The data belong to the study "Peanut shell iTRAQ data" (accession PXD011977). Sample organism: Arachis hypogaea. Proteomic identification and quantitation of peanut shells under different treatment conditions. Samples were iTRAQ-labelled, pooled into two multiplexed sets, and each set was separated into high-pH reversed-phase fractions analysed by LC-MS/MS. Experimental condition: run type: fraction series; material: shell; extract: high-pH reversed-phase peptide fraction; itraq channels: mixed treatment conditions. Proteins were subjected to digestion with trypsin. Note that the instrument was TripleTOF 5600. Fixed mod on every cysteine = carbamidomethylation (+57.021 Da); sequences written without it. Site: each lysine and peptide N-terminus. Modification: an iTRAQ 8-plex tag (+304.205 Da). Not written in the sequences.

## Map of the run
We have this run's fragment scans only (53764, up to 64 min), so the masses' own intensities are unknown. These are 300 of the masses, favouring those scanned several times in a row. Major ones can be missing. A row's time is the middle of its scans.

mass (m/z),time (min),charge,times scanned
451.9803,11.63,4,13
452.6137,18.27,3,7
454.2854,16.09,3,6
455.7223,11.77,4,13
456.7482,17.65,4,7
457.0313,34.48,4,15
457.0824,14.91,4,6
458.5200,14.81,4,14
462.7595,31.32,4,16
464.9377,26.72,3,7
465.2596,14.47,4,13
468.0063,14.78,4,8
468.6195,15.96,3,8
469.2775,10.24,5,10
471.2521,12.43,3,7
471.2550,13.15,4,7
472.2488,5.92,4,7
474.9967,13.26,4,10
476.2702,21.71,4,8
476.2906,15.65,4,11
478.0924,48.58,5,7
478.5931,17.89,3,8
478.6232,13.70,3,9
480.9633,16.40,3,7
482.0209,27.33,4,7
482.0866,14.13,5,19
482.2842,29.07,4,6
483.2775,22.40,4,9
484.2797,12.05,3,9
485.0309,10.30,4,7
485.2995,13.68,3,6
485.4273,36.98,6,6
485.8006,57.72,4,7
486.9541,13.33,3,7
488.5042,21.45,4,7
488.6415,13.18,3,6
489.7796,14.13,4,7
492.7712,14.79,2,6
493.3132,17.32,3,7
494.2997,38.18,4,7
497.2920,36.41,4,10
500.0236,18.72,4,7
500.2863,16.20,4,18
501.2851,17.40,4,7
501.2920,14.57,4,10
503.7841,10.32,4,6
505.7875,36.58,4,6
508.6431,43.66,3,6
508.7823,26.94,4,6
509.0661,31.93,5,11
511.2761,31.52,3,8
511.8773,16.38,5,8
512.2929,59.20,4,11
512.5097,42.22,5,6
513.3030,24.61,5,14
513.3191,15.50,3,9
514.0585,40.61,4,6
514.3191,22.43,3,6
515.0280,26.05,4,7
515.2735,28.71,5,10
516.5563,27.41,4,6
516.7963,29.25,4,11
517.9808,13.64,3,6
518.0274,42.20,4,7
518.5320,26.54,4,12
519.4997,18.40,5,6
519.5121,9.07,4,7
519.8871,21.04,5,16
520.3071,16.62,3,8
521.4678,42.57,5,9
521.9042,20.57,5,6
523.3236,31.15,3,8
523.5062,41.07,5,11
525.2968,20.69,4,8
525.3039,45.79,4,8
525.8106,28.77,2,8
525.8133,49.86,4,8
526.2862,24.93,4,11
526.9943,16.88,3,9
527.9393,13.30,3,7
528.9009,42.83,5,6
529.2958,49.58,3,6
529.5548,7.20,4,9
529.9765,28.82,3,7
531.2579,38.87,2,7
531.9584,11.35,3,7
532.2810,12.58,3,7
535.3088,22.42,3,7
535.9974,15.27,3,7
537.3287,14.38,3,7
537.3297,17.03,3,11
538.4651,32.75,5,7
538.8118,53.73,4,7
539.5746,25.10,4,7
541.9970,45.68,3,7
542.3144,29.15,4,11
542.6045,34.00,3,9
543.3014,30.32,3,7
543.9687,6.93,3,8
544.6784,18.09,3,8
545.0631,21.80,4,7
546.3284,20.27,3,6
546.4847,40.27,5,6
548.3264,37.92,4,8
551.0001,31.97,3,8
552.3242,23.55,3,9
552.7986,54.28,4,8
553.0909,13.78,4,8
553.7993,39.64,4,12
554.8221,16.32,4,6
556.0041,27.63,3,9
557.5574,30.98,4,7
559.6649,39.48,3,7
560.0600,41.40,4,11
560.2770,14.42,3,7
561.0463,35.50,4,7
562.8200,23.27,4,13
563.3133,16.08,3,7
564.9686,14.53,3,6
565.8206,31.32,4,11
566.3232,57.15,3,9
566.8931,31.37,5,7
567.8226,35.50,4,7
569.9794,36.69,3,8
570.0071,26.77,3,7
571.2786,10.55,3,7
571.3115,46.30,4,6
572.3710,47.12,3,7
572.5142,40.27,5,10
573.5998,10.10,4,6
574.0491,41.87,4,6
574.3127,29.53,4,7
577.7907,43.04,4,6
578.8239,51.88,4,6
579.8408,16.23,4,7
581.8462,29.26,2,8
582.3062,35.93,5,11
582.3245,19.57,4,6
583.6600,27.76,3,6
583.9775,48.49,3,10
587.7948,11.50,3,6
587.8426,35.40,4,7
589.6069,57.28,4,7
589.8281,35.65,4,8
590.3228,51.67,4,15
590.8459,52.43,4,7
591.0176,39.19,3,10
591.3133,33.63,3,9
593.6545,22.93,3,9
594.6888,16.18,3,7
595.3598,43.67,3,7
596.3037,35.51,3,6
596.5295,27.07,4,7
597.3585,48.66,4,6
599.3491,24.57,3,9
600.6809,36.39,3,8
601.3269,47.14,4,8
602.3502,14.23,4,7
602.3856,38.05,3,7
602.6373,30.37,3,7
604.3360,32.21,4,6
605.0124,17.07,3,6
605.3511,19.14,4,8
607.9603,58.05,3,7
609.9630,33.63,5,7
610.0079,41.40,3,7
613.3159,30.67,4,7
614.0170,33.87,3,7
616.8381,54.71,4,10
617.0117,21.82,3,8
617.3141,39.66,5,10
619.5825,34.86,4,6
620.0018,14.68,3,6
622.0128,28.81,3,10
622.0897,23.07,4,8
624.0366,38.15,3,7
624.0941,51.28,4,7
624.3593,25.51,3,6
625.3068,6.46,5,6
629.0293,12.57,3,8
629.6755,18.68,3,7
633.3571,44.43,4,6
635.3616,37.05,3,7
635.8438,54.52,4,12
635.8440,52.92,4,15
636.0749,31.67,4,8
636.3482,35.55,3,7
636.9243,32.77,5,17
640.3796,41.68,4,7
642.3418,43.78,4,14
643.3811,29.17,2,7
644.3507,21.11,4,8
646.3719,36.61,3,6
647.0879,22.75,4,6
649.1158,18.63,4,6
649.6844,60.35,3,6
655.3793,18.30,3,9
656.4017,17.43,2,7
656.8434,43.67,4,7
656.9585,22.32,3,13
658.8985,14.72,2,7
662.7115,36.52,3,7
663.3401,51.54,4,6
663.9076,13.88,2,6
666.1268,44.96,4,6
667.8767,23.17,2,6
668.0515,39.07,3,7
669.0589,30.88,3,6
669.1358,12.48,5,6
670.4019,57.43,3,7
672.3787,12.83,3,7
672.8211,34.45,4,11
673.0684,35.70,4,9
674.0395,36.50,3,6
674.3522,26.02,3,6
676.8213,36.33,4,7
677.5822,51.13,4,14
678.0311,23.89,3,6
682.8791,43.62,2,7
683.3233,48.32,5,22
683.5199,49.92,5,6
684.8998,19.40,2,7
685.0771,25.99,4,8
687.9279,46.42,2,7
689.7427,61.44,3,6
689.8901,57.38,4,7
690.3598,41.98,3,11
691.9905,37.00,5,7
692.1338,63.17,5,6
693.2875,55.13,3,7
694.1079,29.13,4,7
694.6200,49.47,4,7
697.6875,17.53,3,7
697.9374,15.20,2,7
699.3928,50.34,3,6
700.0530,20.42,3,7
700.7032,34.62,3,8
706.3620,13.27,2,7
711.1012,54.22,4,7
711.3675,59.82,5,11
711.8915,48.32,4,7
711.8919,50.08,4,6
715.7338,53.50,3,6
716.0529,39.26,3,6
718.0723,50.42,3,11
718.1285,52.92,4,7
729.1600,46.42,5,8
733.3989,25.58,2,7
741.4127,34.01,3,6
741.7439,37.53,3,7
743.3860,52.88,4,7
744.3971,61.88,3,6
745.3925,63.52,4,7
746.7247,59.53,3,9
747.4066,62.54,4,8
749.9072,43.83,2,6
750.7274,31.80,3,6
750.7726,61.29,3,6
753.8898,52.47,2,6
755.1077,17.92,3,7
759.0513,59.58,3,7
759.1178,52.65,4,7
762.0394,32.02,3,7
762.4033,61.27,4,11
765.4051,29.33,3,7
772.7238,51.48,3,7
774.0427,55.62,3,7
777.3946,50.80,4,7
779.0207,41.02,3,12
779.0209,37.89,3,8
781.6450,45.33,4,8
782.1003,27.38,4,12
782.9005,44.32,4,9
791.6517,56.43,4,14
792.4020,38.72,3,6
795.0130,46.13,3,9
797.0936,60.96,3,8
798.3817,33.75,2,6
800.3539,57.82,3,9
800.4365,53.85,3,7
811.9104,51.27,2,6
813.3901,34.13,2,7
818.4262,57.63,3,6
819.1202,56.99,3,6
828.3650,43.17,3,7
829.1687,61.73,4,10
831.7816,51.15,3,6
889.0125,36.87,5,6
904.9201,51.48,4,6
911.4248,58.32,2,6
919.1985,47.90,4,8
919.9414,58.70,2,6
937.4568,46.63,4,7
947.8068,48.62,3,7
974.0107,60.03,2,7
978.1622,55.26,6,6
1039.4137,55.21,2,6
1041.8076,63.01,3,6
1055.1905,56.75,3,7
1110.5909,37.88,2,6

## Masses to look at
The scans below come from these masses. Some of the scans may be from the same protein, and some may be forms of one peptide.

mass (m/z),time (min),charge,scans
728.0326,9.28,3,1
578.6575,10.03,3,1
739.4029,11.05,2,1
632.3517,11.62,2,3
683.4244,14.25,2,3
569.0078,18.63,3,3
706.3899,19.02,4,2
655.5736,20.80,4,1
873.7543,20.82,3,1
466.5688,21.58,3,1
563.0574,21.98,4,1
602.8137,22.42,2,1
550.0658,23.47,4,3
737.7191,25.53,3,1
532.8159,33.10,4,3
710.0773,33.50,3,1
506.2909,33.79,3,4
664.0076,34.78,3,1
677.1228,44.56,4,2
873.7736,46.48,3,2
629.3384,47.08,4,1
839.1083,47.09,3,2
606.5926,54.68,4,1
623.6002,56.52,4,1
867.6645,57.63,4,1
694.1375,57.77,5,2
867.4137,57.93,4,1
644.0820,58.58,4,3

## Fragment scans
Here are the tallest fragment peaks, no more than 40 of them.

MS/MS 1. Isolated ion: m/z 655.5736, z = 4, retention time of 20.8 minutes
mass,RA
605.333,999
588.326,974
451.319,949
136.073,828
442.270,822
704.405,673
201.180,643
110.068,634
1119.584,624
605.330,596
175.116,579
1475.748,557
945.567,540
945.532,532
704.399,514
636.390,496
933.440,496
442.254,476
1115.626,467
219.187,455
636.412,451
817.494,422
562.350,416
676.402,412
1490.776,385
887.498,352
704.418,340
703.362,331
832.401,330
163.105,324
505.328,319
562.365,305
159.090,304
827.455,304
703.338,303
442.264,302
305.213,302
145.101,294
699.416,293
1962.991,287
Peptide candidates:
1. HYVIQAGDNQGAGATEDWNLR (firm)
Assignments: immonium Y 136.073 | immonium W 159.090 | y1 175.116 | whole tag 305.213 | b1 442.270 | y4 588.326 | b2 605.333 | a3 676.402 | y5 703.362 | b3 704.405 | b4 817.494 | y6 832.401 | y7 933.440 | b5 945.532

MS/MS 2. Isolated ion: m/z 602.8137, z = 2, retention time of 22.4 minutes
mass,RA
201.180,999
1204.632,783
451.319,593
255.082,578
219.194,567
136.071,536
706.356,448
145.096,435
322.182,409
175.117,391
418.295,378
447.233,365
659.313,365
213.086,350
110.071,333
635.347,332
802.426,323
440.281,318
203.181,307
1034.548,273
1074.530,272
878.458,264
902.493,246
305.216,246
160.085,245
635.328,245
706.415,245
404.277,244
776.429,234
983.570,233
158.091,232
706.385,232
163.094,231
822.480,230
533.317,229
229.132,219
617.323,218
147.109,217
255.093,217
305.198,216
Peptide candidates: none found

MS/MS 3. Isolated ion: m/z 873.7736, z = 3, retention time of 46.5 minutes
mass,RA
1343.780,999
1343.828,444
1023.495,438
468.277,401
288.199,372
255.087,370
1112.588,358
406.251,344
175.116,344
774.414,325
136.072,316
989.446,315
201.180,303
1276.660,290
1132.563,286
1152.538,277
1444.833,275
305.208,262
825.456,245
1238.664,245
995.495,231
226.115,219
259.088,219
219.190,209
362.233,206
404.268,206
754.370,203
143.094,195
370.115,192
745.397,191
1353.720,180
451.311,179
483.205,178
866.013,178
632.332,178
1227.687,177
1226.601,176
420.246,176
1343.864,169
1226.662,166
Peptide candidates:
1. VSDTSGN[+0.9840]GLASVNPQLEELLDR (tentative)
Assignments: y1 175.116 | y6 774.414 | a8 995.495 | b8 1023.495 | y9 1112.588

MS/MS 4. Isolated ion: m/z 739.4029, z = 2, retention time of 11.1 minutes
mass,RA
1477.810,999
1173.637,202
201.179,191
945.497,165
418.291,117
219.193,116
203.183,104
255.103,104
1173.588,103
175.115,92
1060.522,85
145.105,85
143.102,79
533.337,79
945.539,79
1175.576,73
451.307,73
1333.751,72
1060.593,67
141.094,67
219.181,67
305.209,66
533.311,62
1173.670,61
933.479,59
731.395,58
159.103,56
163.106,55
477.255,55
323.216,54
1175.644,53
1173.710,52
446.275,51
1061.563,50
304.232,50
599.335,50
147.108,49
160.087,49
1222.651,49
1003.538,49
Peptide candidates:
1. LDTQGNVIGTR (good)
Assignments: y1 175.115 | whole tag 305.209 | b1 418.291 | b2 533.311 | b6 933.479 | y9 945.497 | y10 1060.522 | parent 1477.810

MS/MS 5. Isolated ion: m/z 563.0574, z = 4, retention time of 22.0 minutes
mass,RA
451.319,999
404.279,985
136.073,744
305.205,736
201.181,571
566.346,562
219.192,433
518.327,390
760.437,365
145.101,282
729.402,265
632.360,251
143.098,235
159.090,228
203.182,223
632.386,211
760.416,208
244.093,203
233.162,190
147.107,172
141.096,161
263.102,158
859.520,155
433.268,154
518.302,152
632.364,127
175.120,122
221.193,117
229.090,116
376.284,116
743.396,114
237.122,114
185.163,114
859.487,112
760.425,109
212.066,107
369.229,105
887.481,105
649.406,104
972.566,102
Peptide candidates:
1. VNNQVLFDQGTYDK (firm)
Assignments: immonium Y 136.073 | internal NN 229.090 | internal DQ 244.093 | internal FD 263.102 | a1 376.284 | b1 404.279 | y1 451.319 | b2 518.327 | y2 566.346 | b3 632.364 | y3 729.402 | b4-NH3 743.396 | b4 760.425 | b5 859.487 | y5 887.481 | b6 972.566

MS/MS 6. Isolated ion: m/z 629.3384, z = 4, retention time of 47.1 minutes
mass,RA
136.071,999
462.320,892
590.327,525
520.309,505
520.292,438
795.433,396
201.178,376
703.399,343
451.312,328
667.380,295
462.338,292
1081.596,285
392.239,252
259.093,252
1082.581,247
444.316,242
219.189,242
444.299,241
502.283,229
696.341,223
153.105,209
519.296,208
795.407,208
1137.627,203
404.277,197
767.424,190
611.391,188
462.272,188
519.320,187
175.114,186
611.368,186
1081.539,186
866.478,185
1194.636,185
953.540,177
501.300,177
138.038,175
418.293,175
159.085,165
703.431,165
Peptide candidates:
1. SQFQLGNGALLGASYIQSVTR (good)
Assignments: b1 392.239 | y4 462.272 | b2-H2O 502.283 | b2 520.309 | y5 590.327 | b3 667.380 | y6 703.399 | y16-NH3(2+) 795.407 | b4 795.433 | y7 866.478 | y11 1194.636

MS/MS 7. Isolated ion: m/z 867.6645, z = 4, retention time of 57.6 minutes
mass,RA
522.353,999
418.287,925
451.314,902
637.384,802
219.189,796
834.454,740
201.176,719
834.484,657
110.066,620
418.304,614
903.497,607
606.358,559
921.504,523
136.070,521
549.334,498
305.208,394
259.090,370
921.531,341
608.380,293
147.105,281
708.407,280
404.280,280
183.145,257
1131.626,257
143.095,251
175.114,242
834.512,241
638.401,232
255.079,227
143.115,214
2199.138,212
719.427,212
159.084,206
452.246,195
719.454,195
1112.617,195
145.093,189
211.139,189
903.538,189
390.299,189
Peptide candidates:
1. LMGLDSPLLSTIHHMMDMSDDNADAK at M+1 (tentative)
2. LMGLDSPLLSTIHHMMDMSDDN[+0.9840]ADAK (speculative)
Either deamidation, or the instrument picked a heavier isotope.
Assignments, taking the likeliest candidate: a1 390.299 | b1 418.304 | y1 451.314 | y2 522.353 | b2 549.334 | b3 606.358 | y3 637.384 | y4 708.407 | b4 719.454 | b5 834.484 | b6-H2O 903.497 | b6 921.504 | b8 1131.626

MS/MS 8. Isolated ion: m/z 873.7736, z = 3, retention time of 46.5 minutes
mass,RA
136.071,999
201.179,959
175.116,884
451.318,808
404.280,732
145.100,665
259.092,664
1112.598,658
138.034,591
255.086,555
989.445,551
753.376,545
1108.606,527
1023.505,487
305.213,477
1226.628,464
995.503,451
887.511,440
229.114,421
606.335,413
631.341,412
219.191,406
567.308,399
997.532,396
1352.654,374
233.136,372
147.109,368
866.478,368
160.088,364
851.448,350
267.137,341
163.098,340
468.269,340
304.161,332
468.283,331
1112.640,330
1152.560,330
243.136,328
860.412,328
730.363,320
Peptide candidates:
1. VSDTSGN[+0.9840]GLASVNPQLEELLDR (tentative)
2. VSDTSGNGLASVNPQLEELLDR at M+1 (speculative)
Either deamidation, or the instrument picked a heavier isotope.
Assignments, taking the likeliest candidate: y1 175.116 | whole tag 305.213 | b1 404.280 | b3 606.335 | b6 851.448 | y8-H2O 997.532 | b8 1023.505 | y9 1112.598 | y10 1226.628

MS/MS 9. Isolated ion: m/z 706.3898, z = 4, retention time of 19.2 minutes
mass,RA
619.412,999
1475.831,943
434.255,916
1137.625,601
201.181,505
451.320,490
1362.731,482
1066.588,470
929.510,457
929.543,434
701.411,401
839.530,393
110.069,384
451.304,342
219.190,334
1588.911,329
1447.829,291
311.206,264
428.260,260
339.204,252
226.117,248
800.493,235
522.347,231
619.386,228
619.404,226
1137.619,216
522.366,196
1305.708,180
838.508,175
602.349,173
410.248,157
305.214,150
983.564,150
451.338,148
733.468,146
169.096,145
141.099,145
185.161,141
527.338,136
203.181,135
Peptide candidates:
1. EPAVVEHAPAGLIAGQSASNPAK (firm)
Assignments: immonium H 110.069 | internal PA 169.096 | internal PAG 226.117 | whole tag 305.214 | internal PAGL 339.204 | b1 434.255 | y1 451.320 | y2 522.347 | b3 602.349 | y3 619.404 | b4 701.411 | b5 800.493 | b6 929.510 | b7 1066.588 | b8 1137.619 | y21-H2O(2+) 1137.625 | b10 1305.708 | b11 1362.731 | a12 1447.829 | b12 1475.831 | b13 1588.911

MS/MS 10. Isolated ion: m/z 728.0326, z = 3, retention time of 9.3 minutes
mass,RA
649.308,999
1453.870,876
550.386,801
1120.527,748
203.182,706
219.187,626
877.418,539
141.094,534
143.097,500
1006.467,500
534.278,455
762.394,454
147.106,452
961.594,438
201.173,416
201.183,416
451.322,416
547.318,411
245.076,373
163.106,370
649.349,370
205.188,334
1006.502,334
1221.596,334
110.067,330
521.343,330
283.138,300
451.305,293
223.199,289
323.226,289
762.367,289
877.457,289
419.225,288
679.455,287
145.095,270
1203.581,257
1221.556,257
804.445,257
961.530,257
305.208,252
Peptide candidates:
1. NDDIDENTPANEVK (firm)
Assignments: internal PAN 283.138 | y1 451.322 | b2 534.278 | y2 550.386 | b3 649.308 | b4 762.394 | b5 877.418 | b6 1006.467 | b8 1221.556

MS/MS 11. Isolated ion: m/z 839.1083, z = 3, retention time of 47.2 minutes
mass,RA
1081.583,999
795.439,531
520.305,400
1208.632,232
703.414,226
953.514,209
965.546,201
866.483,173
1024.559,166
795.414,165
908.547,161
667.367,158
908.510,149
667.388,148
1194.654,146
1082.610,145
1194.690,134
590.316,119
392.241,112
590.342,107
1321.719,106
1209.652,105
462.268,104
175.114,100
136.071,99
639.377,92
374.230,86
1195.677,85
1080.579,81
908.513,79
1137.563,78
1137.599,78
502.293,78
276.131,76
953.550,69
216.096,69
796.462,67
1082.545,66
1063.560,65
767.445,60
Relative to scan 6, this peptide measures about 0.98 Da heavier. Recurring here: that scan's b2, b3, b4, y4, y5, y6, y7 and y11.
Peptide candidates:
1. SQFQLGN[+0.9840]GALLGASYIQSVTR (firm)
Assignments: b1 392.241 | y4 462.268 | b2-H2O 502.293 | b2 520.305 | y5 590.316 | a3 639.377 | b3 667.367 | y6 703.414 | a4 767.445 | y16-H2O(2+) 795.414 | b4 795.439 | y7 866.483 | b5 908.513 | y8 953.514 | b6 965.546 | y9 1024.559 | y10-H2O 1063.560 | b7 1080.579 | y10 1081.583 | b8 1137.599 | y11 1194.654 | b9 1208.632 | b10 1321.719

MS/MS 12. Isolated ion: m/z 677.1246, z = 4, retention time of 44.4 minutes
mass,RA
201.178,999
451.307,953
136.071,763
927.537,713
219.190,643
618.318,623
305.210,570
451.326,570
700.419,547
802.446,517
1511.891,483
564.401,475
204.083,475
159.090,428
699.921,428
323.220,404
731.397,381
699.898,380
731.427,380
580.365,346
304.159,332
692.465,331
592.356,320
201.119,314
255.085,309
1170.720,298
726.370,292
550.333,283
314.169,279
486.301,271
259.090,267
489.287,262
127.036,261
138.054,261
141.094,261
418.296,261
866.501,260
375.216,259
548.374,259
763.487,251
Peptide candidates:
1. KYAQAIDLYTQAIELNSR (firm)
Assignments: whole tag 305.210 | internal AIE 314.169 | b3(2+) 486.301 | y4 489.287 | b4(2+) 550.333 | y5 618.318 | b7(2+) 699.921 | b7(2+) iso1 700.419 | y6 731.397 | y7 802.446 | b5 1170.720 | b8 1511.891

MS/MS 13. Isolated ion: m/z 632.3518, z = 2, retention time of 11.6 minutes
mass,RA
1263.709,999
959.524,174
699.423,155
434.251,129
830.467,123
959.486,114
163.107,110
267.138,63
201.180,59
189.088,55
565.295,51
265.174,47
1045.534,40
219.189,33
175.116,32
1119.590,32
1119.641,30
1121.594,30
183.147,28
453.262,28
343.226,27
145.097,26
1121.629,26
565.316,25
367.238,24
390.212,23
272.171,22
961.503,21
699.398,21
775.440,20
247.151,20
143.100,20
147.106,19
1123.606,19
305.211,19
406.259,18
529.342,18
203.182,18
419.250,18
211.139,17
Peptide candidates:
1. EMPIVGGTR (firm)
Assignments: y1 175.116 | internal PIVG 367.238 | y4 390.212 | a1 406.259 | b1 434.251 | b2 565.295 | y7 699.423 | b4 775.440 | y8 830.467 | parent 1263.709

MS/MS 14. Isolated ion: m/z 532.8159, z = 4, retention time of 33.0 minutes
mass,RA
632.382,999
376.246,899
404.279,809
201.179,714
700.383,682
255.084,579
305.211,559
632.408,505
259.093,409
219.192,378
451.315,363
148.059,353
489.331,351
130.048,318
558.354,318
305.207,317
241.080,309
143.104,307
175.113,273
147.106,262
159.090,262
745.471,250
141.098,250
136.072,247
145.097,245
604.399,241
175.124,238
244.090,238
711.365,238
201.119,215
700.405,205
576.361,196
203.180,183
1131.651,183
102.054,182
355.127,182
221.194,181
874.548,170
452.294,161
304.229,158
Peptide candidates:
1. AISFSSVKPIWER (good)
Assignments: immonium E 102.054 | immonium W 159.090 | whole tag 305.211 | b1 376.246 | b2 489.331 | b3-H2O 558.354 | b3 576.361 | y5 700.383

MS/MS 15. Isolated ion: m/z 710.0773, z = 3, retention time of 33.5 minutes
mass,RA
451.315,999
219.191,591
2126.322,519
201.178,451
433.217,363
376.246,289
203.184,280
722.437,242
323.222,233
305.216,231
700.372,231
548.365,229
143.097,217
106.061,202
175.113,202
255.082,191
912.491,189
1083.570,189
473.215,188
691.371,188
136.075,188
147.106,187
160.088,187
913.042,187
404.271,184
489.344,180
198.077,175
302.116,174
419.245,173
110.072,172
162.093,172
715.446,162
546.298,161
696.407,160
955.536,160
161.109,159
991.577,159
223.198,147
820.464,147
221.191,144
Peptide candidates:
1. AISFSSVKPIWER (good)
Assignments: b1 376.246 | y3-NH3 473.215 | a3 548.365 | y5 700.372 | y11(2+) 820.464 | b11(2+) 913.042

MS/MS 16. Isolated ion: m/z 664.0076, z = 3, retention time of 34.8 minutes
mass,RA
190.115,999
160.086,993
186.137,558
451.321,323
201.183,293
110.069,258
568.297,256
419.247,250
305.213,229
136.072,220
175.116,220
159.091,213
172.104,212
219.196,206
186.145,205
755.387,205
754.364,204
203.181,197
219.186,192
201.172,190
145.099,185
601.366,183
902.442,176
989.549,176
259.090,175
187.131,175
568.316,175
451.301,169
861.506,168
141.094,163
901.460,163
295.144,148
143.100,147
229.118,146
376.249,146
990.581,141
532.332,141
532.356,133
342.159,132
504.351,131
Peptide candidates:
1. NLSLGAEVFWAGQHR at M+1 (speculative)
Assignments: immonium H 110.069 | immonium W 159.091 | y1 175.116 | y2-NH3 295.144 | b1 419.247 | a2 504.351 | b2 532.332 | y5 568.297 | b3-H2O 601.366 | y6 754.364 | y7 901.460 | b7 989.549

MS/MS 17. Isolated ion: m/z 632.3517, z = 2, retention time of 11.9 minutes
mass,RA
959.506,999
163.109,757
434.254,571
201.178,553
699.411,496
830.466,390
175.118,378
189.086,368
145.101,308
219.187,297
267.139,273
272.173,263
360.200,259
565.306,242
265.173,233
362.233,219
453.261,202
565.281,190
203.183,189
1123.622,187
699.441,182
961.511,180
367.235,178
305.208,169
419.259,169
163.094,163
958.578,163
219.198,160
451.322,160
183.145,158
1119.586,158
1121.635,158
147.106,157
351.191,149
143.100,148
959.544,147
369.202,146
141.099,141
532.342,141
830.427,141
The same precursor as scan 13 and at about the same time. Recurring here: that scan's b1, b2, y1, y7 and y8.
Peptide candidates:
1. EMPIVGGTR (good)
Assignments: y1 175.118 | b1 434.254 | b2 565.306 | y7 699.411 | y8 830.466

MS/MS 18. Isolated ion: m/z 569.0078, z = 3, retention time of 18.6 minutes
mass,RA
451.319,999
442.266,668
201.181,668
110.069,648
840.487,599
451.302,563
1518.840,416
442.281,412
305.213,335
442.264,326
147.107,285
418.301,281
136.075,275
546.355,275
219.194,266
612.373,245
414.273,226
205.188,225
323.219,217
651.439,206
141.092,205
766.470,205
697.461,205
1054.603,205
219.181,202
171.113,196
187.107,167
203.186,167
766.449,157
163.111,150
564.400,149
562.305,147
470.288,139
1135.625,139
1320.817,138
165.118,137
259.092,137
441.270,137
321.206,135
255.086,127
Peptide candidates:
1. HIGIDVNSIK at M+1 (fair)
2. HIGIN[+0.9840]VN[+0.9840]SIK (speculative)
The evidence is split between these peptides.
Assignments, taking the likeliest candidate: immonium H 110.069 | whole tag 305.213 | a1 414.273 | b1 442.266 | y1 451.319 | b6(2+) 470.288 | b8-NH3(2+) 562.305 | y2 564.400 | b3 612.373 | y3 651.439 | b5 840.487

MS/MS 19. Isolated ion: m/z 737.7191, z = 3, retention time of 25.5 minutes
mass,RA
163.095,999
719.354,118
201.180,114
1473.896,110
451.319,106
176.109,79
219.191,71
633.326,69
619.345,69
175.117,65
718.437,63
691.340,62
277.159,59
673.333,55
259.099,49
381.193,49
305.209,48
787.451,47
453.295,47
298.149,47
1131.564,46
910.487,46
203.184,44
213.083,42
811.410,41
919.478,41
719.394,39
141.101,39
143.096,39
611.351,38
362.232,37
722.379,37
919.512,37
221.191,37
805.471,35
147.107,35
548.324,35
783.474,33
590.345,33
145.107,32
Peptide candidates:
1. GWAVSNPDLIDQCK (good)
Assignments: whole tag 305.209 | b1 362.232 | y1 451.319 | b2 548.324 | y2 611.351 | b3 619.345 | y3-NH3 722.379 | b5-H2O 787.451 | b6 919.478 | b8 1131.564

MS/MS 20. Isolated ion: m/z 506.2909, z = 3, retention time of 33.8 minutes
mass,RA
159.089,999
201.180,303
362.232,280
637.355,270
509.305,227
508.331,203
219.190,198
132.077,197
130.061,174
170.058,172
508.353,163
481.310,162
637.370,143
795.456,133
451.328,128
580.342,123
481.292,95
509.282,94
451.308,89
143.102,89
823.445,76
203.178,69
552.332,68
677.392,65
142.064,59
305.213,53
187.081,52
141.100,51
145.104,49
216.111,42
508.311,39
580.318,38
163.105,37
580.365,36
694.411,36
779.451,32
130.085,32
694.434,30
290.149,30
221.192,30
Peptide candidates:
1. GFAGWWGK (firm)
Assignments: immonium W 159.089 | whole tag 305.213 | b1 362.232 | y1 451.308 | a2 481.310 | y2 508.331 | b2 509.305 | a3 552.332 | b3 580.342 | b4 637.355 | y3-NH3 677.392 | y3 694.411 | b5 823.445

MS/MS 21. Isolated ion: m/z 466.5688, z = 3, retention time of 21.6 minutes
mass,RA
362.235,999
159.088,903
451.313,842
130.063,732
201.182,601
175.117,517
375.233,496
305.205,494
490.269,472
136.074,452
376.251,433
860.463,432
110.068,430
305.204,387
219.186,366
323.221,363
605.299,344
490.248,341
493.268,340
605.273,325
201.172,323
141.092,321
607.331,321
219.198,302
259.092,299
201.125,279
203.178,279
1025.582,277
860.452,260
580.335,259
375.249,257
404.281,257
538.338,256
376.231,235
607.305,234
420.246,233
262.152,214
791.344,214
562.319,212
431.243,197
Peptide candidates:
1. GMNWDDLSR (good)
Assignments: y1 175.117 | y2 262.152 | b1 362.235 | y3 375.233 | y4 490.269 | b2 493.268 | y5 605.299

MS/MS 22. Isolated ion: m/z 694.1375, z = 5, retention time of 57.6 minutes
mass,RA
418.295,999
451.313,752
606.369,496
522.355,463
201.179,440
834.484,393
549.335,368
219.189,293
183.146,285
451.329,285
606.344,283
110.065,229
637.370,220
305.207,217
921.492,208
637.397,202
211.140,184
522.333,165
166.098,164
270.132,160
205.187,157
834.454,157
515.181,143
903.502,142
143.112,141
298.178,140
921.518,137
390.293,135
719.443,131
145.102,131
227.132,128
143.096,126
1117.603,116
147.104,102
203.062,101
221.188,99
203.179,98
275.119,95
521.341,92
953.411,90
Peptide candidates:
1. LMGLDSPLLSTIHHMMDMSDDNADAK (good)
Assignments: b1 418.295 | y1 451.313 | a2 521.341 | y2 522.355 | b2 549.335 | b3 606.369 | y3 637.370 | b4 719.443 | b5 834.484 | b6-H2O 903.502 | b6 921.492

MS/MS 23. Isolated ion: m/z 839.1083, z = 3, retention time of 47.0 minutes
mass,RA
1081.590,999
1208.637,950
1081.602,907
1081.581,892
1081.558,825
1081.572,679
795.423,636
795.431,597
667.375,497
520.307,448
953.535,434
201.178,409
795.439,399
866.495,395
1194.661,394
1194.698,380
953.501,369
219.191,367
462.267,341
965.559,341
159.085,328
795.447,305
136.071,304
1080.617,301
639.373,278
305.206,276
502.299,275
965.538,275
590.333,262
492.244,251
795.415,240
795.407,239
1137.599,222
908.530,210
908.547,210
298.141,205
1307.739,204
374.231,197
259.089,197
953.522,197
The same precursor as scan 11 and at about the same time. Shared peaks include scan 11's b4, b5, b6, b8, b9, y4, y8 and y11.
Peptide candidates:
1. SQFQLGN[+0.9840]GALLGASYIQSVTR (good)
Assignments: y4 462.267 | b2-H2O 502.299 | b2 520.307 | y5 590.333 | a3 639.373 | b3 667.375 | y16-H2O(2+) 795.415 | b4 795.431 | b5 908.530 | y8 953.501 | b6 965.538 | y10 1081.558 | b8 1137.599 | y11 1194.661 | b9 1208.637 | y12 1307.739

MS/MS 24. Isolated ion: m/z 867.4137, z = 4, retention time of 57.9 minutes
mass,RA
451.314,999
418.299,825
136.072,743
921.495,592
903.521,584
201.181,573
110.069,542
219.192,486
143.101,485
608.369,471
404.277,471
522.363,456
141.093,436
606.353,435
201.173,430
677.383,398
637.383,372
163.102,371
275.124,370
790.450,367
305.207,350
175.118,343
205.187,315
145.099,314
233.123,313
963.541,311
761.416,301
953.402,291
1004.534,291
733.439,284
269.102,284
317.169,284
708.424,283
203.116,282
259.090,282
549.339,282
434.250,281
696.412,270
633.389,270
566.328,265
The same neutral mass as scan 22, at another charge and at about the same time. The peaks in common include that scan's b1, b2, b6, y1, y2 and y3.
Peptide candidates:
1. LMGLDSPLLSTIHHMMDMSDDNADAK (good)
Assignments: immonium H 110.069 | b1 418.299 | y1 451.314 | y2 522.363 | b2 549.339 | b3 606.353 | y3 637.383 | y4 708.424 | b6 921.495

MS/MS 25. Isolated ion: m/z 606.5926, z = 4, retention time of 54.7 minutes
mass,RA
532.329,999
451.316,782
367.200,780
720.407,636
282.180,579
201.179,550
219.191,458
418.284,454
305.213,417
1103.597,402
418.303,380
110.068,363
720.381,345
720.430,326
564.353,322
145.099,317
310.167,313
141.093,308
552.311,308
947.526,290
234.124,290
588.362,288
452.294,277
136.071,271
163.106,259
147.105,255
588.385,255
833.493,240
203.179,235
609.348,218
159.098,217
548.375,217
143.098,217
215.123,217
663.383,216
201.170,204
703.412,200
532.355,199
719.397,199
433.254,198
Peptide candidates:
1. LNMGLNFILSAELDHK (firm)
Assignments: whole tag 305.213 | b1 418.303 | y1 451.316 | y7(2+) 552.311 | y2 588.385 | b3 663.383 | y3 703.412 | b4 720.407 | b5 833.493 | b6 947.526 | y7 1103.597

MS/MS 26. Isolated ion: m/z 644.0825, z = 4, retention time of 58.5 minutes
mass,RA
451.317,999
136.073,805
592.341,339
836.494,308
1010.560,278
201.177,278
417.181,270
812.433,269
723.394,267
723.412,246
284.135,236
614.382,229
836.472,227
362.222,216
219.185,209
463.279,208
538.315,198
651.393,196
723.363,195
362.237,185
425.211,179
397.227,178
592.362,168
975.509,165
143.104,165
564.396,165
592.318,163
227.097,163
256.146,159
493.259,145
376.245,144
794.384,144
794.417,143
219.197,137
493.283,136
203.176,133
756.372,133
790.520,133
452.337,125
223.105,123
Peptide candidates:
1. GMVMLINFAFSEEGEYK (good)
Assignments: b1 362.237 | y1 451.317 | b2 493.283 | b3 592.341 | y2 614.382 | b4 723.394 | b5 836.472

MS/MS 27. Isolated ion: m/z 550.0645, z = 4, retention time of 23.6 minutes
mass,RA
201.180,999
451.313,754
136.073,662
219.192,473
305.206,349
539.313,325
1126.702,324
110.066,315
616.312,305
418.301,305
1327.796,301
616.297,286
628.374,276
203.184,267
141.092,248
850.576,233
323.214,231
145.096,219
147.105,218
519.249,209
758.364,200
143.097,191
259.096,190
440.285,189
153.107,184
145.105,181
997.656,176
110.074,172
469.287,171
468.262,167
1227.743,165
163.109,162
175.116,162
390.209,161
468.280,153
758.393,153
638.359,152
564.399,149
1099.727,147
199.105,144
Peptide candidates:
1. LKFEEAIAAPESQR (firm)
Assignments: y1 175.116 | y3 390.209 | b1 418.301 | y4 519.249 | y5 616.297 | b5(2+) 628.374 | y7 758.393 | b2 850.576 | b3 997.656 | b4 1126.702

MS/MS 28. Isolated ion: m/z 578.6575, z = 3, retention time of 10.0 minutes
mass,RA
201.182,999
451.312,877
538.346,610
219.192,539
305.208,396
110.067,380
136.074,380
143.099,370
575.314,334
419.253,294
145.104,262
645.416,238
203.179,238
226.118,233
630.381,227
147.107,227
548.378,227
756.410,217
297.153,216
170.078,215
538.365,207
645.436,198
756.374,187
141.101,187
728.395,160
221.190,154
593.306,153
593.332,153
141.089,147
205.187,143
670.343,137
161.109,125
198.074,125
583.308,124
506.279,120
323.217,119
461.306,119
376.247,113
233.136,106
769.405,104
Peptide candidates:
1. NSSYLNNVSK (fair)
Assignments: immonium Y 136.074 | whole tag 305.208 | b1 419.253 | y1 451.312 | b2 506.279 | y2 538.346 | b3-H2O 575.314 | b3 593.306 | b4 756.374

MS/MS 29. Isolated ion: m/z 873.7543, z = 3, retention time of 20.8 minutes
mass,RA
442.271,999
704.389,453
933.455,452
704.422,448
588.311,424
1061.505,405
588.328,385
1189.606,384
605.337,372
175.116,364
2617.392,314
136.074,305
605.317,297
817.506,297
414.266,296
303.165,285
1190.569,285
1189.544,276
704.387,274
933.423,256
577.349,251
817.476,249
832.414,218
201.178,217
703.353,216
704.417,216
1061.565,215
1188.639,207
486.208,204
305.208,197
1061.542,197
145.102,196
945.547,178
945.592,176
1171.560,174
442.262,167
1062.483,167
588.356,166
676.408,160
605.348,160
The same neutral mass as scan 1, at another charge and at about the same time. Recurring here: scan 1's b2, b3, b4, b5, y1, y4, y5 and y7.
Peptide candidates:
1. HYVIQAGDNQGAGATEDWNLR (firm)
Assignments: immonium Y 136.074 | y1 175.116 | b1 442.271 | a2 577.349 | y4 588.328 | b2 605.337 | a3 676.408 | y5 703.353 | b3 704.417 | b4 817.476 | y7 933.455 | b5 945.547 | y9 1061.505 | y11-H2O 1171.560 | b8 1188.639 | y11 1189.544

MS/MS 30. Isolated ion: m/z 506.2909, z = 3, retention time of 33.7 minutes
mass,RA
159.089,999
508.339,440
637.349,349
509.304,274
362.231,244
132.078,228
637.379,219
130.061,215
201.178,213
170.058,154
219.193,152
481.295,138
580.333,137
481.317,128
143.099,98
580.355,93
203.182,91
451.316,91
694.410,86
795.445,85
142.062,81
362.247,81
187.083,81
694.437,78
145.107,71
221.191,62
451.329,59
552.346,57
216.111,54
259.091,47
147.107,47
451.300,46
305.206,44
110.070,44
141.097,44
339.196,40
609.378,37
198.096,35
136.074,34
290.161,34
Same precursor as scan 20 and at about the same time. Recurring here: that scan's b1, b2, b3, b4, y1, y2 and y3.
Peptide candidates:
1. GFAGWWGK (firm)
Assignments: immonium W 159.089 | y3-NH3(2+) 339.196 | b1 362.231 | y1 451.316 | a2 481.317 | y2 508.339 | b2 509.304 | a3 552.346 | b3 580.333 | b4 637.349 | y3 694.410

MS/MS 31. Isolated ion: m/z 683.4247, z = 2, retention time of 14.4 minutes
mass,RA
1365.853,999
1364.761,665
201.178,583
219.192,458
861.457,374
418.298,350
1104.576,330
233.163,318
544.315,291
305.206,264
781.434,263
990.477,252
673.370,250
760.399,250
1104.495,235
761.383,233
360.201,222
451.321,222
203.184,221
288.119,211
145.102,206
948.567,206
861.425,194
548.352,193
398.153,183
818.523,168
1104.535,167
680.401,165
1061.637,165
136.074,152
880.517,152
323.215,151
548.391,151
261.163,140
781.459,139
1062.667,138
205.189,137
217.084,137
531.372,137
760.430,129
Peptide candidates: no confident match

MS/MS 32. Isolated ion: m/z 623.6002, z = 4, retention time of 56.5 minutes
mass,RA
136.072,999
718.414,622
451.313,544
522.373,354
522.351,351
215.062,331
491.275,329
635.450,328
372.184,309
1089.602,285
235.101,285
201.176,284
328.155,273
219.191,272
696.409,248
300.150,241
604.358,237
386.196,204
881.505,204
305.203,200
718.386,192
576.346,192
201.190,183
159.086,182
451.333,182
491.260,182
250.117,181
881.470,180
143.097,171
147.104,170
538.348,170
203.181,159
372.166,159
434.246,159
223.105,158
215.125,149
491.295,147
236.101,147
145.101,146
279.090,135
Peptide candidates: no confident match

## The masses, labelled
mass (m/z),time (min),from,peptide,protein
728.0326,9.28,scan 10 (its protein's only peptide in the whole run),NDDIDENTPANEVK,Uncharacterized protein (A0A445DWT8) (rests on one peptide)
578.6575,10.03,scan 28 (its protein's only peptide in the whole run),NSSYLNNVSK (uncertain),"CoA carboxyltransferase N-terminal domain-containing protein (A0A445EQB6), if the peptide is right (rests on one peptide)"
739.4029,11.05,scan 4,LDTQGNVIGTR,Endoplasmic reticulum-Golgi intermediate compartment protein (A0A445CE87)
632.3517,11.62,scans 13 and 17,EMPIVGGTR,Dirigent protein (A0A445E253)
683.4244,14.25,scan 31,unlabelled,-
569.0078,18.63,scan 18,HIGIDVNSIK at M+1 (uncertain),-
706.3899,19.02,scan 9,EPAVVEHAPAGLIAGQSASNPAK,Rieske domain-containing protein (A0A444X626)
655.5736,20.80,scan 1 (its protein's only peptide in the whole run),HYVIQAGDNQGAGATEDWNLR,Peptidyl-prolyl cis-trans isomerase (A0A445BCM2) (rests on one peptide)
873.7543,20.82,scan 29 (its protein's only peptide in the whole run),HYVIQAGDNQGAGATEDWNLR,Peptidyl-prolyl cis-trans isomerase (A0A445BCM2) (rests on one peptide)
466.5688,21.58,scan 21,GMNWDDLSR,CCHC-type domain-containing protein (A0A444ZEA5)
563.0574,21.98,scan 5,VNNQVLFDQGTYDK,40S ribosomal protein S25 (A0A445A8K0)
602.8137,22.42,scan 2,unlabelled,-
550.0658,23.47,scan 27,LKFEEAIAAPESQR,Serine/threonine-protein phosphatase 5 (A0A445AM10)
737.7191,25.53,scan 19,GWAVSNPDLIDQCK,Endoplasmic reticulum-Golgi intermediate compartment protein (A0A445CE87)
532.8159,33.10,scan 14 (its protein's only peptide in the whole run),AISFSSVKPIWER,GST C-terminal domain-containing protein (A0A444ZJ26) (rests on one peptide)
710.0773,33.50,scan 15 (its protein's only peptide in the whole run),AISFSSVKPIWER,GST C-terminal domain-containing protein (A0A444ZJ26) (rests on one peptide)
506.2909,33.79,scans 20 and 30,GFAGWWGK,Rieske domain-containing protein (A0A444X626)
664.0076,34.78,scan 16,NLSLGAEVFWAGQHR at M+1 (only a guess),"THO complex subunit 2 (A0A445DNF9), if the peptide is right"
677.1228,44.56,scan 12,KYAQAIDLYTQAIELNSR,Serine/threonine-protein phosphatase 5 (A0A445AM10)
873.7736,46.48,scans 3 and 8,VSDTSGN[+0.9840]GLASVNPQLEELLDR (uncertain),"CCHC-type domain-containing protein (A0A444ZEA5), if the peptide is right"
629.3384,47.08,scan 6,SQFQLGNGALLGASYIQSVTR,THO complex subunit 2 (A0A445DNF9)
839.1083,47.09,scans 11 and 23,SQFQLGN[+0.9840]GALLGASYIQSVTR,THO complex subunit 2 (A0A445DNF9)
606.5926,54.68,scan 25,LNMGLNFILSAELDHK,THO complex subunit 2 (A0A445DNF9)
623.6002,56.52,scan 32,unlabelled,-
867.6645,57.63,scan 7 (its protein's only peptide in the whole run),LMGLDSPLLSTIHHMMDMSDDNADAK at M+1 (uncertain),SHSP domain-containing protein (A0A445C8Q9) (rests on one peptide)
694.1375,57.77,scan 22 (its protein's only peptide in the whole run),LMGLDSPLLSTIHHMMDMSDDNADAK,SHSP domain-containing protein (A0A445C8Q9) (rests on one peptide)
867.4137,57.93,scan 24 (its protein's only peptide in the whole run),LMGLDSPLLSTIHHMMDMSDDNADAK,SHSP domain-containing protein (A0A445C8Q9) (rests on one peptide)
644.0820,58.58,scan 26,GMVMLINFAFSEEGEYK,Dirigent protein (A0A445E253)

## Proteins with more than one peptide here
- Scans 4 and 19: 2 peptides of Endoplasmic reticulum-Golgi intermediate compartment protein (Ahy_A07g035641, A0A445CE87). These scans cover residues 109-119 and 174-187 of its 386 residues.
- Scans 6, 11, 23 and 25: 2 peptides of THO complex subunit 2 (Ahy_A03g010777, A0A445DNF9). These scans cover residues 2010-2030 and 2132-2147 of its 2552 residues. Scan 16 may belong here too.
- Scans 9, 20 and 30: 2 peptides of Rieske domain-containing protein (Ahy_B10g104637, A0A444X626). These scans cover residues 287-294 and 436-458 of its 552 residues.
- Scans 12 and 27: 2 peptides of Serine/threonine-protein phosphatase 5 (Ahy_B01g051504, A0A445AM10). These scans cover residues 26-43 and 129-142 of its 539 residues.
- Scans 13, 17 and 26: 2 peptides of Dirigent protein (Ahy_A03g016056, A0A445E253). These scans cover residues 115-131 and 149-157 of its 191 residues.